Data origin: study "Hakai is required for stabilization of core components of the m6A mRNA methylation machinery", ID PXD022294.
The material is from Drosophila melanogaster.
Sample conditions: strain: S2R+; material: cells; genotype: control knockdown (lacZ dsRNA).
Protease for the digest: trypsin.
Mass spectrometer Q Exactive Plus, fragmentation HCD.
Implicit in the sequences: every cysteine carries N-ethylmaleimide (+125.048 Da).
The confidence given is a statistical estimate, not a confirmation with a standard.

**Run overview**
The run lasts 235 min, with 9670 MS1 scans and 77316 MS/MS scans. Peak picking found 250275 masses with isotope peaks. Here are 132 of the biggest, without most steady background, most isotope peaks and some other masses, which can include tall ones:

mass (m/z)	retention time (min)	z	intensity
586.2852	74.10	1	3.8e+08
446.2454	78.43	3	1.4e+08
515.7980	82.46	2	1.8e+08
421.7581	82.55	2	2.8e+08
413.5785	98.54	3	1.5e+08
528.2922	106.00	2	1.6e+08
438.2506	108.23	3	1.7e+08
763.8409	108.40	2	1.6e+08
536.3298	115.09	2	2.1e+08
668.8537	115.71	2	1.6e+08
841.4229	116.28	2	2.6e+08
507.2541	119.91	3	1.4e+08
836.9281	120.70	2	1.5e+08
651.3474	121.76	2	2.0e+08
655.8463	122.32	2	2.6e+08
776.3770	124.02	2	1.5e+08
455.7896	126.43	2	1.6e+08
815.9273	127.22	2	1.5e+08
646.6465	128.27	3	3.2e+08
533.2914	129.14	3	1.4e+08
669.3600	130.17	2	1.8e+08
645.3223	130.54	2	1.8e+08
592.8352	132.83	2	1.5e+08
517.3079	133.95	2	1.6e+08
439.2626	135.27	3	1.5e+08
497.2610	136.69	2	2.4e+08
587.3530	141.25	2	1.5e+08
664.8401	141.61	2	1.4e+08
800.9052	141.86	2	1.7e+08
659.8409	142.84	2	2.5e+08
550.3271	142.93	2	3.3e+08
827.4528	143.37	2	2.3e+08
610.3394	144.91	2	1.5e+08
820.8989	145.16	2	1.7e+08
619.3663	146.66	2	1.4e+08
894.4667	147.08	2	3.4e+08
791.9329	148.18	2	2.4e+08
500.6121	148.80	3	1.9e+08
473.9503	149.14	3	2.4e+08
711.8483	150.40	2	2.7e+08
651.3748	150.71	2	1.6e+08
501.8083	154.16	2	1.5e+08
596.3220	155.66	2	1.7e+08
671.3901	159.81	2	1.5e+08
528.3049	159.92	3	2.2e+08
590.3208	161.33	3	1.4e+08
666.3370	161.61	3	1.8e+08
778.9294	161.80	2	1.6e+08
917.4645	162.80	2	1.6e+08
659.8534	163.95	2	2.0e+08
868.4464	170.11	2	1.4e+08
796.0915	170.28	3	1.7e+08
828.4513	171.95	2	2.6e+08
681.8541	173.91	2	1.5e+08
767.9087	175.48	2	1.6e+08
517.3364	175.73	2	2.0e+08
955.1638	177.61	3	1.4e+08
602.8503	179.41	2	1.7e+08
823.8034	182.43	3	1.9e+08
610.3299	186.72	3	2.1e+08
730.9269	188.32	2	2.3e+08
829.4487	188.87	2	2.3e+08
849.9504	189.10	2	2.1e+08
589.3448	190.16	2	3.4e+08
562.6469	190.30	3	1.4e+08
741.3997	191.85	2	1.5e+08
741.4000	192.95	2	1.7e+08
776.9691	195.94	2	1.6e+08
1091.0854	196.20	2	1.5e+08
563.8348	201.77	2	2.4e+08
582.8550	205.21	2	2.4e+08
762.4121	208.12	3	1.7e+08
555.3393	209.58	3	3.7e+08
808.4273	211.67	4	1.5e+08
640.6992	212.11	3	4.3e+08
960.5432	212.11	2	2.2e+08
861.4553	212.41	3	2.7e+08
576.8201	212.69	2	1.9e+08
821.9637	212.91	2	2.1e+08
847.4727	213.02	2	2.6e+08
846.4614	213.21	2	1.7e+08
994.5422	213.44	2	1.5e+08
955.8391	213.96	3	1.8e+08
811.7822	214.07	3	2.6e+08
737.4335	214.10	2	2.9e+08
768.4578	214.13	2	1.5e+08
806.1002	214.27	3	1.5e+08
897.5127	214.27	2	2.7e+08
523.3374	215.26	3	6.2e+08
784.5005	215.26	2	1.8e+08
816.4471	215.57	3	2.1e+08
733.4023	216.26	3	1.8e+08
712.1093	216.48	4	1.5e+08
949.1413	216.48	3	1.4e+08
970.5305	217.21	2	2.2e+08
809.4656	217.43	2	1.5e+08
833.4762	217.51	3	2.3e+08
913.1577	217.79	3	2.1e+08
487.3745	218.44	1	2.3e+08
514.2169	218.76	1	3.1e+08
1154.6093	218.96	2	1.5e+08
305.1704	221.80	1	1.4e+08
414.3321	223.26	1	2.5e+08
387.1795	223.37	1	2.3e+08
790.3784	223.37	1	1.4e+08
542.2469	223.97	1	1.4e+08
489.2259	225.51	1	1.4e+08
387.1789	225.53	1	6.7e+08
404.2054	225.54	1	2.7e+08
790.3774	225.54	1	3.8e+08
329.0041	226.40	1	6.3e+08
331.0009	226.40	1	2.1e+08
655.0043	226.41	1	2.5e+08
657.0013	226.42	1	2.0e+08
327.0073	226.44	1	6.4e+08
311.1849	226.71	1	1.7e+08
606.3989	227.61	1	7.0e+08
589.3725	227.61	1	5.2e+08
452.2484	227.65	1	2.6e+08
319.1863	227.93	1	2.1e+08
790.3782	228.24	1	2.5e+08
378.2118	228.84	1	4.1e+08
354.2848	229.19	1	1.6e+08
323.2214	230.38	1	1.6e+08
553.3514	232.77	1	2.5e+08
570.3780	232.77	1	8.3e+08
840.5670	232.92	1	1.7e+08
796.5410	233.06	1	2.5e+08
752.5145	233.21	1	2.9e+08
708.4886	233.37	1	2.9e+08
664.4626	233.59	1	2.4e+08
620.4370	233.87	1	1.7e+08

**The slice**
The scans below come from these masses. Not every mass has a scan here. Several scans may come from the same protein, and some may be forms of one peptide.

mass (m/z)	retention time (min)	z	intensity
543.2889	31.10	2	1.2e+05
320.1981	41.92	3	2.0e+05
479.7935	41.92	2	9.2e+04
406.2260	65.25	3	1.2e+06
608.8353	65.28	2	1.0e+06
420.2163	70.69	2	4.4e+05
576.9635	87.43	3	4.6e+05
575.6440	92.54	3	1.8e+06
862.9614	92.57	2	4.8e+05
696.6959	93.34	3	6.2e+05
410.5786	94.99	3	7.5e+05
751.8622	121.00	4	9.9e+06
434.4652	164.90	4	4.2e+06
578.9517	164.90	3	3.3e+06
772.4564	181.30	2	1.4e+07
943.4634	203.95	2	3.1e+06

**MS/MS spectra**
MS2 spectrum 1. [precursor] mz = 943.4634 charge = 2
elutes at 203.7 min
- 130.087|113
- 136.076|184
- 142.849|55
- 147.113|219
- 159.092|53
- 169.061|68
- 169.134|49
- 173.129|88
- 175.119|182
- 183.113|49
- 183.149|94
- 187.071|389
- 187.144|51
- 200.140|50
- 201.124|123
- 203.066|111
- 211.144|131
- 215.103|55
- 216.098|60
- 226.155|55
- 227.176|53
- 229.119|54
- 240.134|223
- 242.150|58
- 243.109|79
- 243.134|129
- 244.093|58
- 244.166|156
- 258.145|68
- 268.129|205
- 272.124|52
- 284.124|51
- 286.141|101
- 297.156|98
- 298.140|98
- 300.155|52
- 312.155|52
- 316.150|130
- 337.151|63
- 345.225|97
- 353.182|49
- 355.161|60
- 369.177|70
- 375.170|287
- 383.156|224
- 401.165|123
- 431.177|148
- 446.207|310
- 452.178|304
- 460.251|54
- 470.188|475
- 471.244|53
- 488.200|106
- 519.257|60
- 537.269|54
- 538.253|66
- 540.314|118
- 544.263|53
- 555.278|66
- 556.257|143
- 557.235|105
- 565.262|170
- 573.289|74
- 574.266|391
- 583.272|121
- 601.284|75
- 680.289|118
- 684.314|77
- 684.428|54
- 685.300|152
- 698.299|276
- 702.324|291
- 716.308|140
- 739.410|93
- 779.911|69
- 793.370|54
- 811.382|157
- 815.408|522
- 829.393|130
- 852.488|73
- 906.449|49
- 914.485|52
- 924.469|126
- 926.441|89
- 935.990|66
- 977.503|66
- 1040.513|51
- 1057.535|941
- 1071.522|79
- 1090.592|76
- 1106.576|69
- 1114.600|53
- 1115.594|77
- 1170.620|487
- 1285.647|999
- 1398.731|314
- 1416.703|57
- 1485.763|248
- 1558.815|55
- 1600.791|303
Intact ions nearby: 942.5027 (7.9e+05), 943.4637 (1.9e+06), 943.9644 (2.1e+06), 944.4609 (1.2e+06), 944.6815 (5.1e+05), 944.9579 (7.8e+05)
Ion assignments: y10 at 1285.647; y8 at 1057.535; y6 at 815.408; y9 at 1170.620; b5-H2O at 470.188; y4 at 574.266; b2 at 187.071; y11 at 1398.731; y3 at 446.207; y13 at 1600.791; y5 at 702.324; y2 at 375.170; b7-H2O at 698.299; y12 at 1485.763; b4-H2O at 383.156; y1 at 147.113; b3-H2O at 268.129; b8-H2O at 811.382; y5-NH3 at 685.300; DSLD internal at 431.177; y4-H2O at 556.257; b7 at 716.308; DSL internal at 316.150; b8 at 829.393; LE internal at 243.134; b9-H2O at 924.469; SL internal at 201.124; b4 at 401.165; b6-H2O at 583.272; y1-NH3 at 130.087; DS internal at 203.066; b5 at 488.200; y4-NH3 at 557.235; b3 at 286.141; DSL-H2O internal at 298.140; y7-H2O at 926.441; SL-CO internal at 173.129; b10 at 1071.522; b6 at 601.284; a6 at 573.289; a3 at 258.145; b2-H2O at 169.061; LQ internal at 242.150; VD internal at 215.103; LD internal at 229.119; LL internal at 227.176; DLLE internal at 471.244; GVD internal at 272.124; y8-NH3 at 1040.513; SL-H2O internal at 183.113
Sequence: EGVDSLDLLELQQACK (confident, 99%)

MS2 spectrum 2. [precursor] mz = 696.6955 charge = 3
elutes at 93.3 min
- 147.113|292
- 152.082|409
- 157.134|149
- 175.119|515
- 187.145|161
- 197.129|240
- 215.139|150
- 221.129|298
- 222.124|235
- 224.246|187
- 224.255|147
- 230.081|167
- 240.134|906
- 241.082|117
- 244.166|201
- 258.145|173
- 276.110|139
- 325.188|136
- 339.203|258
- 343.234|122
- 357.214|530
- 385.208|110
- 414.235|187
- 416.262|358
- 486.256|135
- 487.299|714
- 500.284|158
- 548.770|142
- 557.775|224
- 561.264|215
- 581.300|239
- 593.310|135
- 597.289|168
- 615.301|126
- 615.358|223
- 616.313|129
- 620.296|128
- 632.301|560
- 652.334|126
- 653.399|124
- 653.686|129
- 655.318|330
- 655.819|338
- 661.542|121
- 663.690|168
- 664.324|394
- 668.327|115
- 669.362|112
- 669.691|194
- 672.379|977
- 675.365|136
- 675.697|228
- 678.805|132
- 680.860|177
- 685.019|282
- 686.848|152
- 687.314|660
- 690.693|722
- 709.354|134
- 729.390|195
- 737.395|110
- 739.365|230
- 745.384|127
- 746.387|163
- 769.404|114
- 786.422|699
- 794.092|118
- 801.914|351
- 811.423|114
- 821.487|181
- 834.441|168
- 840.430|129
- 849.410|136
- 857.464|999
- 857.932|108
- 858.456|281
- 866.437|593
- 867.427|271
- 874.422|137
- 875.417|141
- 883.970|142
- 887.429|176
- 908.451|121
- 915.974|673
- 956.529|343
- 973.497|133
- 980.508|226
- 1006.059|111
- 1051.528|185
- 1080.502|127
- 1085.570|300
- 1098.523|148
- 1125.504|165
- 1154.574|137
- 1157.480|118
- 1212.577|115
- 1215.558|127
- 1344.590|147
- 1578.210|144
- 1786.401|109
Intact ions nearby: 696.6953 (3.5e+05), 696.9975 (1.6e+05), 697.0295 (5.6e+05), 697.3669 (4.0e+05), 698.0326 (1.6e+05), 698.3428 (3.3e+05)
Ion assignments: y9 at 857.464; y7 at 672.379; b2-H2O at 240.134; precursor-H2O³⁺ at 690.693; y5 at 487.299; y8 at 786.422; y17²⁺ at 915.974; y16²⁺ at 866.437; b3 at 357.214; y1 at 175.119; y4 at 416.262; y15²⁺ at 801.914; y10 at 956.529; y11 at 1085.570; b3-H2O at 339.203; precursor-CH4SO³⁺ 13C at 675.697; b9-H2O²⁺ at 557.775; y6 at 615.358; y13²⁺ at 680.860; b2 at 258.145; y16-CH4SO²⁺ at 834.441; b5-H2O at 597.289; y17-CH4SO²⁺ at 883.970; b7 at 875.417; precursor-CH4SO³⁺ at 675.365; b4 at 486.256; b10²⁺ at 616.313; y18³⁺ at 653.686; y9-NH3 at 840.430; b5 at 615.301; b7-CH4SO at 811.423; y14²⁺ at 737.395; y16-NH3²⁺ at 857.932
Sequence: EKVEEIM[Oxidation]KEVANGQAAAVR (confident, 99%)

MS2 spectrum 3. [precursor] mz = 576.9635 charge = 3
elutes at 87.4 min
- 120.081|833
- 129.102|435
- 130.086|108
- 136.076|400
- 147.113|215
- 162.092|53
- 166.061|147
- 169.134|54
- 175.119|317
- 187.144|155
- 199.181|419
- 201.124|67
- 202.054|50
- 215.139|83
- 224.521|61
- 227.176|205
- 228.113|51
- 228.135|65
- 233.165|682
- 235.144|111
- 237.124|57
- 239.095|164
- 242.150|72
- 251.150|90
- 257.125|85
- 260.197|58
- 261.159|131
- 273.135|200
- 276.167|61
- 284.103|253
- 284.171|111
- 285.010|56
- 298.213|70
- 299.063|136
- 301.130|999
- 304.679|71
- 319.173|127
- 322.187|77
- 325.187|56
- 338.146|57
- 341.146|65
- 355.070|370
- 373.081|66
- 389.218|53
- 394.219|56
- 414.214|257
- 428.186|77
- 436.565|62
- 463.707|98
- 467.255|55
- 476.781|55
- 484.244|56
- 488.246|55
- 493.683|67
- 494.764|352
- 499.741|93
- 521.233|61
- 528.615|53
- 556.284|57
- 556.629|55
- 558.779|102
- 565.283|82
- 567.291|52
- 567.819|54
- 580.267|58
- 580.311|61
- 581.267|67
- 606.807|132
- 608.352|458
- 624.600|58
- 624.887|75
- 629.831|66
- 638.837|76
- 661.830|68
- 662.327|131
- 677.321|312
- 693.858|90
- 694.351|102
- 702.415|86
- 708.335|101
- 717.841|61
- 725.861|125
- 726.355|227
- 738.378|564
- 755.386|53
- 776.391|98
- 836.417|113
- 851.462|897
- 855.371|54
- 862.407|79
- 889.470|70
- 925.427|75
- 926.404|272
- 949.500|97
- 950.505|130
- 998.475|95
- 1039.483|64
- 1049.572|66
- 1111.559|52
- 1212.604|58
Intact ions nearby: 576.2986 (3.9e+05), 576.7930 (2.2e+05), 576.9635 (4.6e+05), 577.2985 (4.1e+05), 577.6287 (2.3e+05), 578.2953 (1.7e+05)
Ion assignments: immonium F at 120.081; a2 at 233.165; y5 at 608.352; y1-H2O at 129.102; y12-NH3²⁺ at 726.355; y1 at 147.113; y10²⁺ at 606.807; b2 at 261.159; y11-NH3²⁺ at 662.327; y12-H2O²⁺ at 725.861; y2 at 284.171; y1-NH3 at 130.086; y8 at 998.475; y8²⁺ at 499.741; y5²⁺ at 304.679; y11-H2O²⁺ at 661.830; y10 at 1212.604; y9²⁺ at 556.284; PVQ internal at 325.187; y3-H2O at 394.219; y6 at 755.386; b3 at 389.218; y9 at 1111.559
Sequence: FLQQTLDQM[Oxidation]PVQHK (confident, 99%)
Looks chimeric with: LTGGTKDYIVVGSDSGR, charge 3, m/z 575.63; its peaks: y1 at 175.119; b2 at 215.139; y3 at 319.173; y5 at 521.233; y7 at 677.321; y8 at 776.391; b8 at 836.417; y9 at 889.470; b9 at 949.500

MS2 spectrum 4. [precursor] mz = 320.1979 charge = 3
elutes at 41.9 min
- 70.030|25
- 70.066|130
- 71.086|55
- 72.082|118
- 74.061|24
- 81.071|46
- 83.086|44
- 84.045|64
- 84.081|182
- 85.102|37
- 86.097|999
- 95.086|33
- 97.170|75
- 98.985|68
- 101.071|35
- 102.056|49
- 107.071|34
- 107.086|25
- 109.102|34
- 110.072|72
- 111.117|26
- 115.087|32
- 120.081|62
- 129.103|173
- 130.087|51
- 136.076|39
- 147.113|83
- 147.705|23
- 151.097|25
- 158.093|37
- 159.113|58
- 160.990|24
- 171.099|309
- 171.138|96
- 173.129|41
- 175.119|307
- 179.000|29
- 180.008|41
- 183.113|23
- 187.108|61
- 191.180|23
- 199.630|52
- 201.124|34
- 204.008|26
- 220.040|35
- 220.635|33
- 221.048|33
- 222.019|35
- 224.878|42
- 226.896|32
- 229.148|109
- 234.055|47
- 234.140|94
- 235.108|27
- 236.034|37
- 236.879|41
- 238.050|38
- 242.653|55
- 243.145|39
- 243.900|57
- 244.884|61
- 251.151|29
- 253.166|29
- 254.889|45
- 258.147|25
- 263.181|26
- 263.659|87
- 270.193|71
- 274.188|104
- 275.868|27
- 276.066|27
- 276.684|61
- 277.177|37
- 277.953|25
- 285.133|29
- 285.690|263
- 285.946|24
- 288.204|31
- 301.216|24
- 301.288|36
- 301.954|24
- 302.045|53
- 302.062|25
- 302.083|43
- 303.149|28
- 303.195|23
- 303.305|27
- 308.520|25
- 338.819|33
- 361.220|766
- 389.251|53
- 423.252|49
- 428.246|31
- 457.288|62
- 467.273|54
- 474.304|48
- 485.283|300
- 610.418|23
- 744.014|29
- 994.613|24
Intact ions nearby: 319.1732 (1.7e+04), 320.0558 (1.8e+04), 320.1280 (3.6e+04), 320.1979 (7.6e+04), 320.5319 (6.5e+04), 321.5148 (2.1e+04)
Ion assignments: immonium L/I at 86.097; y3 at 361.220; y1 at 175.119; b4 at 485.283; immonium V at 72.082; y2 at 274.188; b4-H2O²⁺ at 234.140; b2 at 270.193; immonium Q-NH3 at 84.045; a4 at 457.288; SV internal at 187.108; SV-CO internal at 159.113; b4-H2O at 467.273; b3²⁺ at 199.630; y7²⁺ at 423.252; y4 at 474.304; SL-CO internal at 173.129; b4²⁺ at 243.145; y1-NH3 at 158.093; immonium Q at 101.071; SL internal at 201.124; b2-NH3 at 253.166; SL-H2O internal at 183.113
Sequence: LRQSLSVR (confident, 99%)

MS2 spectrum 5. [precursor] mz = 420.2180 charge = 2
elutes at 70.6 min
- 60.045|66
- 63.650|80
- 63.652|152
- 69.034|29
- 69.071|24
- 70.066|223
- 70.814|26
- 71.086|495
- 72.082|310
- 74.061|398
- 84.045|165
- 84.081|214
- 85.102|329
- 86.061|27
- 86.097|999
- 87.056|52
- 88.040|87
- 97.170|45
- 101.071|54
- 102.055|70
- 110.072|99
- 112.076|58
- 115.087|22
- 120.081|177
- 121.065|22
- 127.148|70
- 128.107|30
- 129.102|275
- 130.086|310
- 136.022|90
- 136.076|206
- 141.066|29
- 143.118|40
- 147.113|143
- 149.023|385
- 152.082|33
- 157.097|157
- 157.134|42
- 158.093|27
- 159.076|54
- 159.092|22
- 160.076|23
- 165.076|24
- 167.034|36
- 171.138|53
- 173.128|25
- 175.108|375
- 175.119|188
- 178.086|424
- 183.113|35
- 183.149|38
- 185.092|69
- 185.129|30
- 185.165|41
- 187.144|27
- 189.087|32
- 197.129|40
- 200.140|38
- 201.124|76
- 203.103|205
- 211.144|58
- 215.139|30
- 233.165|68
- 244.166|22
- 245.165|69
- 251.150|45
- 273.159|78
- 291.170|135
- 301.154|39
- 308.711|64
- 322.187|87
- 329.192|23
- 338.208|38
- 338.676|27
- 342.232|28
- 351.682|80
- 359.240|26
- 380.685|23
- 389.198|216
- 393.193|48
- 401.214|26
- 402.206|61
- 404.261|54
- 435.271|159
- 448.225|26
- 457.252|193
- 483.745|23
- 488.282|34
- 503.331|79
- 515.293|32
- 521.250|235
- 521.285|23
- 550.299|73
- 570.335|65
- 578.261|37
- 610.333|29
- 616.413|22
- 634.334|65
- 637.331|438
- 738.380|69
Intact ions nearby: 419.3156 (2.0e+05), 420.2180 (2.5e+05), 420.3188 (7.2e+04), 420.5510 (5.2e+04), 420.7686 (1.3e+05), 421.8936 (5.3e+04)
Ion assignments: immonium L/I at 86.097; y5 at 637.331; a1 at 74.061; a2 at 175.108; b2 at 203.103; y1 at 175.119; immonium F at 120.081; y3 at 435.271; y2 at 322.187; immonium D at 88.040; y4 at 550.299; b2-H2O at 185.092; y6 at 738.380; immonium S at 60.045; y1-NH3 at 158.093
Sequence: TTSDLFR (confident, 99%)

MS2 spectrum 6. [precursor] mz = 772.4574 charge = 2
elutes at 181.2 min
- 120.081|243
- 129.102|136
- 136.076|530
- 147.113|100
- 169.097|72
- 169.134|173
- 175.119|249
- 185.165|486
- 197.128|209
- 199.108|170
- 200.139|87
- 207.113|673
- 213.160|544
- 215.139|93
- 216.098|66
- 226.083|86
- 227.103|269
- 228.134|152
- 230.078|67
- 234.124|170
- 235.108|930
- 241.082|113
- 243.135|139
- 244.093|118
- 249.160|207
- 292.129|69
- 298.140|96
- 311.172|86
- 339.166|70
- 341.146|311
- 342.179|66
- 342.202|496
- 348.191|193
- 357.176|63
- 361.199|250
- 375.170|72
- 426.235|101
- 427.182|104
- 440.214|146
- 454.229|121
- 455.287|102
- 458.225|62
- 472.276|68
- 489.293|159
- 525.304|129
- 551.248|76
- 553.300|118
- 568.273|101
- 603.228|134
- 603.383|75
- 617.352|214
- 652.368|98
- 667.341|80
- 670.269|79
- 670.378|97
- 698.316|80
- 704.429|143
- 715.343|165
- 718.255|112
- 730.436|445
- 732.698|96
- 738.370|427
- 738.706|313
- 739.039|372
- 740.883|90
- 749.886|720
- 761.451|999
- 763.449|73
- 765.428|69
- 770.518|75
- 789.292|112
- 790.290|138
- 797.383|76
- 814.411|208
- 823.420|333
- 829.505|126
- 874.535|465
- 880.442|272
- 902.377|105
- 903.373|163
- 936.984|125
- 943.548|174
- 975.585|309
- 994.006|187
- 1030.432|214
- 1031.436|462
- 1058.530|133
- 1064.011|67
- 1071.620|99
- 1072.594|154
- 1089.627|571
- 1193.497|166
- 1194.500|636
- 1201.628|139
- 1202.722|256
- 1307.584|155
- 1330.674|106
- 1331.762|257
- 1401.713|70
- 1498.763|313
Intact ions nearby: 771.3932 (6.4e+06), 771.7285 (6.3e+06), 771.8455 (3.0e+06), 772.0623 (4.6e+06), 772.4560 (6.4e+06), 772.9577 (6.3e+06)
Ion assignments: y7 at 761.451; y10 at 1089.627; b2 at 213.160; b3 at 342.202; a2 at 185.165; y8 at 874.535; y9 at 975.585; y12 at 1331.762; y11 at 1202.722; y1 at 175.119; y10-NH3 at 1072.594; y6 at 704.429; b4 at 455.287; y10-H2O at 1071.620; b6-H2O at 652.368; b6 at 670.378; y5 at 603.383; precursor-H2O²⁺ at 763.449; ELN-H2O internal at 339.166; ELN internal at 357.176; ELNT internal at 458.225
Sequence: VLELNTIGTTTLLR (confident, 99%)
Looks chimeric with: VPENINFPAEEENVLQKWR, charge 3, m/z 771.39; its peaks: b2 at 197.128; y2 at 361.199; b4 at 440.214; y3 at 489.293; b5 at 553.300; y4 at 617.352; b6 at 667.341; y5 at 730.436; b7 at 814.411; y6 at 829.505; y7 at 943.548; y9 at 1201.628; y10 at 1330.674; y11 at 1401.713; y12 at 1498.763

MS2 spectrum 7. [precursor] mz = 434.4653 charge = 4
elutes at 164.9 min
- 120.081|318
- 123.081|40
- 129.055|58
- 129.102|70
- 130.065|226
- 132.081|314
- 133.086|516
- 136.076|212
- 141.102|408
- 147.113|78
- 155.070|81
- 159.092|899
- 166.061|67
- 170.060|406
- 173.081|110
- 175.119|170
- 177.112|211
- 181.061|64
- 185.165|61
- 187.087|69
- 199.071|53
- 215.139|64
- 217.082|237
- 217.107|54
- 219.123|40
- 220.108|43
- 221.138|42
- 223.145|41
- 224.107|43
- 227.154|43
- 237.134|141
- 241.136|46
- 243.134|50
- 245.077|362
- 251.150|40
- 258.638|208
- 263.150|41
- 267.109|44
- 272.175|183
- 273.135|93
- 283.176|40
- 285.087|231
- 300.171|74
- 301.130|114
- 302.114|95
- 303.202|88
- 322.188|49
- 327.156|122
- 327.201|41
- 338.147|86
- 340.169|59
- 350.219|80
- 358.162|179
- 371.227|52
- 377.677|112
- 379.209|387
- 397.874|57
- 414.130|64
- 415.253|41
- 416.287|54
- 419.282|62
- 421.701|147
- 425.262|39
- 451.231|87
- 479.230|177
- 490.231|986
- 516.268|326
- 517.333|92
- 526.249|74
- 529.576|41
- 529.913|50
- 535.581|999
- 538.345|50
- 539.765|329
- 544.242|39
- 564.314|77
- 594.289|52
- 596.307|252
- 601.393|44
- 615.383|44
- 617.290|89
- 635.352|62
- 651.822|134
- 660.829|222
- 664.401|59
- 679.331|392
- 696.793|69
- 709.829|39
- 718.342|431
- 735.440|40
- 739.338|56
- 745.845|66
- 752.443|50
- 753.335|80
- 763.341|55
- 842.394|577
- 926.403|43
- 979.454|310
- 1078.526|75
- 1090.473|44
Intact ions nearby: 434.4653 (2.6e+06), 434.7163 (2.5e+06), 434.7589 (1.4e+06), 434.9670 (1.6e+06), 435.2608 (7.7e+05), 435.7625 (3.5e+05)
Ion assignments: y7²⁺ at 490.231; immonium W at 159.092; y6 at 842.394; y11²⁺ at 718.342; y5 at 679.331; y3 at 379.209; DE internal at 245.077; y8²⁺ at 539.765; y4 at 516.268; immonium F at 120.081; y7 at 979.454; y9²⁺ at 596.307; DE-CO internal at 217.082; y10²⁺ at 660.829; immonium Y at 136.076; y4²⁺ at 258.638; a2 at 272.175; DEL internal at 358.162; y11³⁺ at 479.230; y1 at 175.119; y6²⁺ at 421.701; VH internal at 237.134; y10-H2O²⁺ at 651.822; y7³⁺ at 327.156; HY internal at 301.130; WD internal at 302.114; HY-CO internal at 273.135; LVH internal at 350.219; y8 at 1078.526; b2 at 300.171; EL-CO internal at 215.139; y5²⁺ at 340.169; y9³⁺ at 397.874; EL internal at 243.134; y2 at 322.188; b4 at 544.242; y11-NH3²⁺ at 709.829
Sequence: IWDELVHYYHGFR (confident, 99%)

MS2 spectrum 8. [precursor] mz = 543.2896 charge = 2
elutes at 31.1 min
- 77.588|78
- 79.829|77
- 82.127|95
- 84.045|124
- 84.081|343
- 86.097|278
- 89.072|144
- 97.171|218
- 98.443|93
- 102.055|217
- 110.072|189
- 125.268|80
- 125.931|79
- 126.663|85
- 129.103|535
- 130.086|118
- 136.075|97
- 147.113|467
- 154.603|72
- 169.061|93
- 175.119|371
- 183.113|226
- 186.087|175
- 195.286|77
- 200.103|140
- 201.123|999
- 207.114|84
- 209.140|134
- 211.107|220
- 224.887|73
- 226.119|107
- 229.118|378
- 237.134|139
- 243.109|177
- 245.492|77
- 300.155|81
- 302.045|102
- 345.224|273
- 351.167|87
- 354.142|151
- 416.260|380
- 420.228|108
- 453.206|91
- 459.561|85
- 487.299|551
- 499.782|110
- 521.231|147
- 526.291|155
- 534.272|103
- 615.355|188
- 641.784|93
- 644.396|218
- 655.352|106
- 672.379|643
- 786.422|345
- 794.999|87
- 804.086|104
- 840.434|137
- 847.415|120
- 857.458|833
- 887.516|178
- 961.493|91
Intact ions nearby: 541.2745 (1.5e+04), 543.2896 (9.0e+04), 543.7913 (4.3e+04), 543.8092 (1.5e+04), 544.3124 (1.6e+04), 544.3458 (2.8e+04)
Relative to scan 2, this peptide measures about 1002.50 Da lighter. Shared peaks include scan 2's y1, y4, y5, y6, y7, y8 and y9.
Ion assignments: a2 at 201.123; y9 at 857.458; y7 at 672.379; y5 at 487.299; y4 at 416.260; b2 at 229.118; y1 at 175.119; y8 at 786.422; y3 at 345.224; b2-H2O at 211.107; a1 at 102.055; y6 at 615.355; ANG internal at 243.109; AN internal at 186.087; QA internal at 200.103; y9-NH3 at 840.434; immonium E-H2O at 84.045; y7-NH3 at 655.352; b5-H2O at 453.206; b3 at 300.155
Sequence: EVANGQAAAVR (confident, 99%)

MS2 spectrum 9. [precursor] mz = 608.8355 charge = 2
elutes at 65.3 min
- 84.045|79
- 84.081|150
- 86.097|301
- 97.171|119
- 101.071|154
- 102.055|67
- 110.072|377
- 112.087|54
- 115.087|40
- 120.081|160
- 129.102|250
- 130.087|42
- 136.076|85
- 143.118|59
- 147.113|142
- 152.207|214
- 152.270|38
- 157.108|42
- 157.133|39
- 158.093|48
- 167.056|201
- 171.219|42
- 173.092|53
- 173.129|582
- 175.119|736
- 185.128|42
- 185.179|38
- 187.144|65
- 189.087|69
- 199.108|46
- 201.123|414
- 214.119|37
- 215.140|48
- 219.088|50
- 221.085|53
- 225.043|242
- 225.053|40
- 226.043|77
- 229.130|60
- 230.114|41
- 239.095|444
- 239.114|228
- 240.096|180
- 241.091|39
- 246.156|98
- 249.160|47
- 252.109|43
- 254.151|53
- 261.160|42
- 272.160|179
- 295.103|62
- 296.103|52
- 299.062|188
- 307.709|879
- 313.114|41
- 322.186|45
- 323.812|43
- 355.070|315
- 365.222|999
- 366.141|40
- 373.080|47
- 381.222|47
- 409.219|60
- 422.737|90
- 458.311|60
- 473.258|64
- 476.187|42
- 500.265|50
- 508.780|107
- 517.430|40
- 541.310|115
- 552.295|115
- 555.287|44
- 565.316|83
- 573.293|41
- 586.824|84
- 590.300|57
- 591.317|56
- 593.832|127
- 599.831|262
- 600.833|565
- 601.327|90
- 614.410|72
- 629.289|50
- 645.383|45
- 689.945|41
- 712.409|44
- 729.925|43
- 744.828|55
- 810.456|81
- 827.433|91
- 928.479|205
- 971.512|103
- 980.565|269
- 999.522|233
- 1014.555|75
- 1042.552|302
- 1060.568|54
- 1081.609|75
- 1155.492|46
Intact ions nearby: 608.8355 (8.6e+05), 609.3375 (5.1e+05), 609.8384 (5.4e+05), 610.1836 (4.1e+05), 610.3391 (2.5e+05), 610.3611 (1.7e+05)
Ion assignments: y6²⁺ at 365.222; y5²⁺ at 307.709; y1 at 175.119; a2 at 173.129; b2 at 201.123; b10 at 1042.552; immonium L/I at 86.097; precursor-H2O²⁺ at 599.831; y9-NH3 at 999.522; y8-NH3 at 928.479; b3 at 272.160; y9²⁺ at 508.780; b9 at 971.512; y2 at 246.156; y7-NH3 at 827.433; y7²⁺ at 422.737; y10²⁺ at 565.316; a10 at 1014.555; y5 at 614.410; y8²⁺ at 473.258; y2-NH3 at 229.130; y4 at 458.311; immonium R-NH3 at 112.087; b3-H2O at 254.151; AT internal at 173.092; y9-NH3²⁺ at 500.265; y1-NH3 at 158.093; y6-NH3 at 712.409; y1-H2O at 157.108; LA internal at 185.128; LA-CO internal at 157.133
Sequence: SLATDDRVIAR (confident, 99%)

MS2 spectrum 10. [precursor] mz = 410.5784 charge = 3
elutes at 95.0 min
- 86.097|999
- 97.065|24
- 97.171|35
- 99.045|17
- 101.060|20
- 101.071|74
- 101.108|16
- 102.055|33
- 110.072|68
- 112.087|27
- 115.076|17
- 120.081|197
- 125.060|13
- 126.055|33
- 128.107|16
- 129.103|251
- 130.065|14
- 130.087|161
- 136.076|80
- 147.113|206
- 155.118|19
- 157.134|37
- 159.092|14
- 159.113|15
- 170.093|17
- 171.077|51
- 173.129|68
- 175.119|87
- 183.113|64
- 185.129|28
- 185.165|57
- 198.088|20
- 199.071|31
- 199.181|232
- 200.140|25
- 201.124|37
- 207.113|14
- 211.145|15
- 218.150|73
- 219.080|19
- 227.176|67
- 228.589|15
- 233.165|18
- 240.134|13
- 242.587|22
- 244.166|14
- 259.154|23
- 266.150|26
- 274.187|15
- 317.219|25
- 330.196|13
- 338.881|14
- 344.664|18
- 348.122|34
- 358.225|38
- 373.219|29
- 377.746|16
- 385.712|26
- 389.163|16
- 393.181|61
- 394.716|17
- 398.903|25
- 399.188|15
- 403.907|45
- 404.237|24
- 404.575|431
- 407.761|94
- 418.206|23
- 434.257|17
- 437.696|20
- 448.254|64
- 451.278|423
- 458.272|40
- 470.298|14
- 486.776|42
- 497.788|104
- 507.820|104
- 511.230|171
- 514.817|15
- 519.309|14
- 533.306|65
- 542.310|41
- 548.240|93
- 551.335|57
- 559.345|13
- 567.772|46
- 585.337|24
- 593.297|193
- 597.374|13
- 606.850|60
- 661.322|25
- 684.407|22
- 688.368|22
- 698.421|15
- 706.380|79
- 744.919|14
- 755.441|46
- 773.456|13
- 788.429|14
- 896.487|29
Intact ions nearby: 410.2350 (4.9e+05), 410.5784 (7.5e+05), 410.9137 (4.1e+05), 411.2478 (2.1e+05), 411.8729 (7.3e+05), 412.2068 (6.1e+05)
Ion assignments: immonium L/I at 86.097; precursor-H2O³⁺ at 404.575; y8²⁺ at 451.278; y1-H2O at 129.103; y1 at 147.113; y1-NH3 at 130.087; b9-H2O²⁺ at 497.788; y9²⁺ at 507.820; y7²⁺ at 407.761; a1 at 101.071; y2 at 218.150; b10-H2O²⁺ at 533.306; b8-H2O²⁺ at 448.254; y10²⁺ at 551.335; b10²⁺ at 542.310; y6²⁺ at 358.225; y2-NH3 at 201.124; immonium E at 102.055; b2-NH3 at 199.071; b8-NH3 at 896.487; immonium R-NH3 at 112.087; y2-H2O at 200.140; y3 at 317.219; b2-H2O at 198.088; immonium K at 101.108; y3²⁺ at 159.113; b4-NH3 at 399.188; y6-NH3 at 698.421; y9³⁺ at 338.881; y5 at 559.345
Sequence: QSLSVRLEVAK (confident, 99%)

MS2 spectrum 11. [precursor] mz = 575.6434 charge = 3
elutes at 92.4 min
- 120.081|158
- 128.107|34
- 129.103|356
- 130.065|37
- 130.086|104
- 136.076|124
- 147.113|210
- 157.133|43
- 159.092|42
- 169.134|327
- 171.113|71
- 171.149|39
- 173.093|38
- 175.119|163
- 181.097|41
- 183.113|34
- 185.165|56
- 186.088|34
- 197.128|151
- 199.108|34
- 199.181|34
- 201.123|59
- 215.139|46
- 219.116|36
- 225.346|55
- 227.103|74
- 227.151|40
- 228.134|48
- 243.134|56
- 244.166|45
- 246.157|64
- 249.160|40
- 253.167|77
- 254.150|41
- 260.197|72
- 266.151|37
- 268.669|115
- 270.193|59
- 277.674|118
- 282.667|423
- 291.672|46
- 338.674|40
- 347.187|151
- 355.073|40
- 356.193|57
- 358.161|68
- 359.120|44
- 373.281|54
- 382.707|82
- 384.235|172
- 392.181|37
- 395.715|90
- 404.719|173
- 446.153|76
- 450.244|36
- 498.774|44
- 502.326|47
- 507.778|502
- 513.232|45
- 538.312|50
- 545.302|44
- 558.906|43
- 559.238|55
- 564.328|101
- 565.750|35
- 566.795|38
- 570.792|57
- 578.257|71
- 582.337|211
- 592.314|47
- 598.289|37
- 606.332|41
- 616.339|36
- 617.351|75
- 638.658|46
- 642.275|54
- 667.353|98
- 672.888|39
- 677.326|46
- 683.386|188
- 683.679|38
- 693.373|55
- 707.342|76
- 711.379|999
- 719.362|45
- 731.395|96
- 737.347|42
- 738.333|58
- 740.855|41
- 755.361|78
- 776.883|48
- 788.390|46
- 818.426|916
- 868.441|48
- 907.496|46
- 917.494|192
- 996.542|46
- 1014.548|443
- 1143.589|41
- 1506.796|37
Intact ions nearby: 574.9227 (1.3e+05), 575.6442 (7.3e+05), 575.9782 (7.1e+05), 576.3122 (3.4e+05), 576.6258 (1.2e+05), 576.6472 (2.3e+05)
Ion assignments: b6 at 711.379; y7 at 818.426; y9²⁺ at 507.778; y9 at 1014.548; b5-H2O²⁺ at 282.667; y1-H2O at 129.103; PV-CO internal at 169.134; b5 at 582.337; y1 at 147.113; y8 at 917.494; a6 at 683.386; b7²⁺ at 404.719; b3 at 384.235; b6-H2O²⁺ at 347.187; PV internal at 197.128; y1-NH3 at 130.086; b5-H2O at 564.328; y6 at 731.395; b7-H2O²⁺ at 395.715; b2-NH3 at 253.167; SNDE internal at 446.153; y5 at 617.351; EP internal at 227.103; y2 at 260.197; PT-CO internal at 171.113; DEI internal at 358.161; b2 at 270.193; b6²⁺ at 356.193; EI internal at 243.134; b6-H2O at 693.373; y3 at 373.281; PVSNDE internal at 642.275; y4 at 502.326; EI-CO internal at 215.139; y9-H2O at 996.542; b5²⁺ at 291.672; b8 at 907.496; PVSND internal at 513.232; y13-H2O²⁺ at 719.362; y9-H2O²⁺ at 498.774; NDE internal at 359.120; y10 at 1143.589; PT-H2O internal at 181.097; y8-H2O²⁺ at 450.244; PT internal at 199.108
Sequence: IRNPTEPVSNDEIIK (confident, 99%)

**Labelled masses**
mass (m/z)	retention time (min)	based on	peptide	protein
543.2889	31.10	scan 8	EVANGQAAAVR	Letm1
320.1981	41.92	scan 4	LRQSLSVR	Letm1
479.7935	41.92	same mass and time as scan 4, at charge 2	LRQSLSVR	Letm1
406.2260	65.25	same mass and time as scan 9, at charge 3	SLATDDRVIAR	Letm1
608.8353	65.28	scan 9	SLATDDRVIAR	Letm1
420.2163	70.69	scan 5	TTSDLFR	Letm1
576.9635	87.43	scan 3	FLQQTLDQM[Oxidation]PVQHK	Letm1
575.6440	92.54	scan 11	IRNPTEPVSNDEIIK	Letm1
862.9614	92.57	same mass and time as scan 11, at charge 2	IRNPTEPVSNDEIIK	Letm1
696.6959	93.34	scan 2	EKVEEIM[Oxidation]KEVANGQAAAVR	Letm1
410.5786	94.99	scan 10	QSLSVRLEVAK	Letm1
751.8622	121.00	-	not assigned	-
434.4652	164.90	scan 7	IWDELVHYYHGFR	Letm1
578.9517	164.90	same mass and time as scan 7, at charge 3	IWDELVHYYHGFR	Letm1
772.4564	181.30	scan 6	VLELNTIGTTTLLR	Letm1
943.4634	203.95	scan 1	EGVDSLDLLELQQACK	Letm1

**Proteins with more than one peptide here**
- Scans 1, 2, 3, 4, 5, 6, 7, 8, 9, 10 and 11: 11 peptides of Mitochondrial proton/calcium exchanger protein (Letm1, P91927). These scans cover residues 115-133, 185-197, 230-236, 278-304, 321-335, 360-373 and 382-408 of its 1013 residues.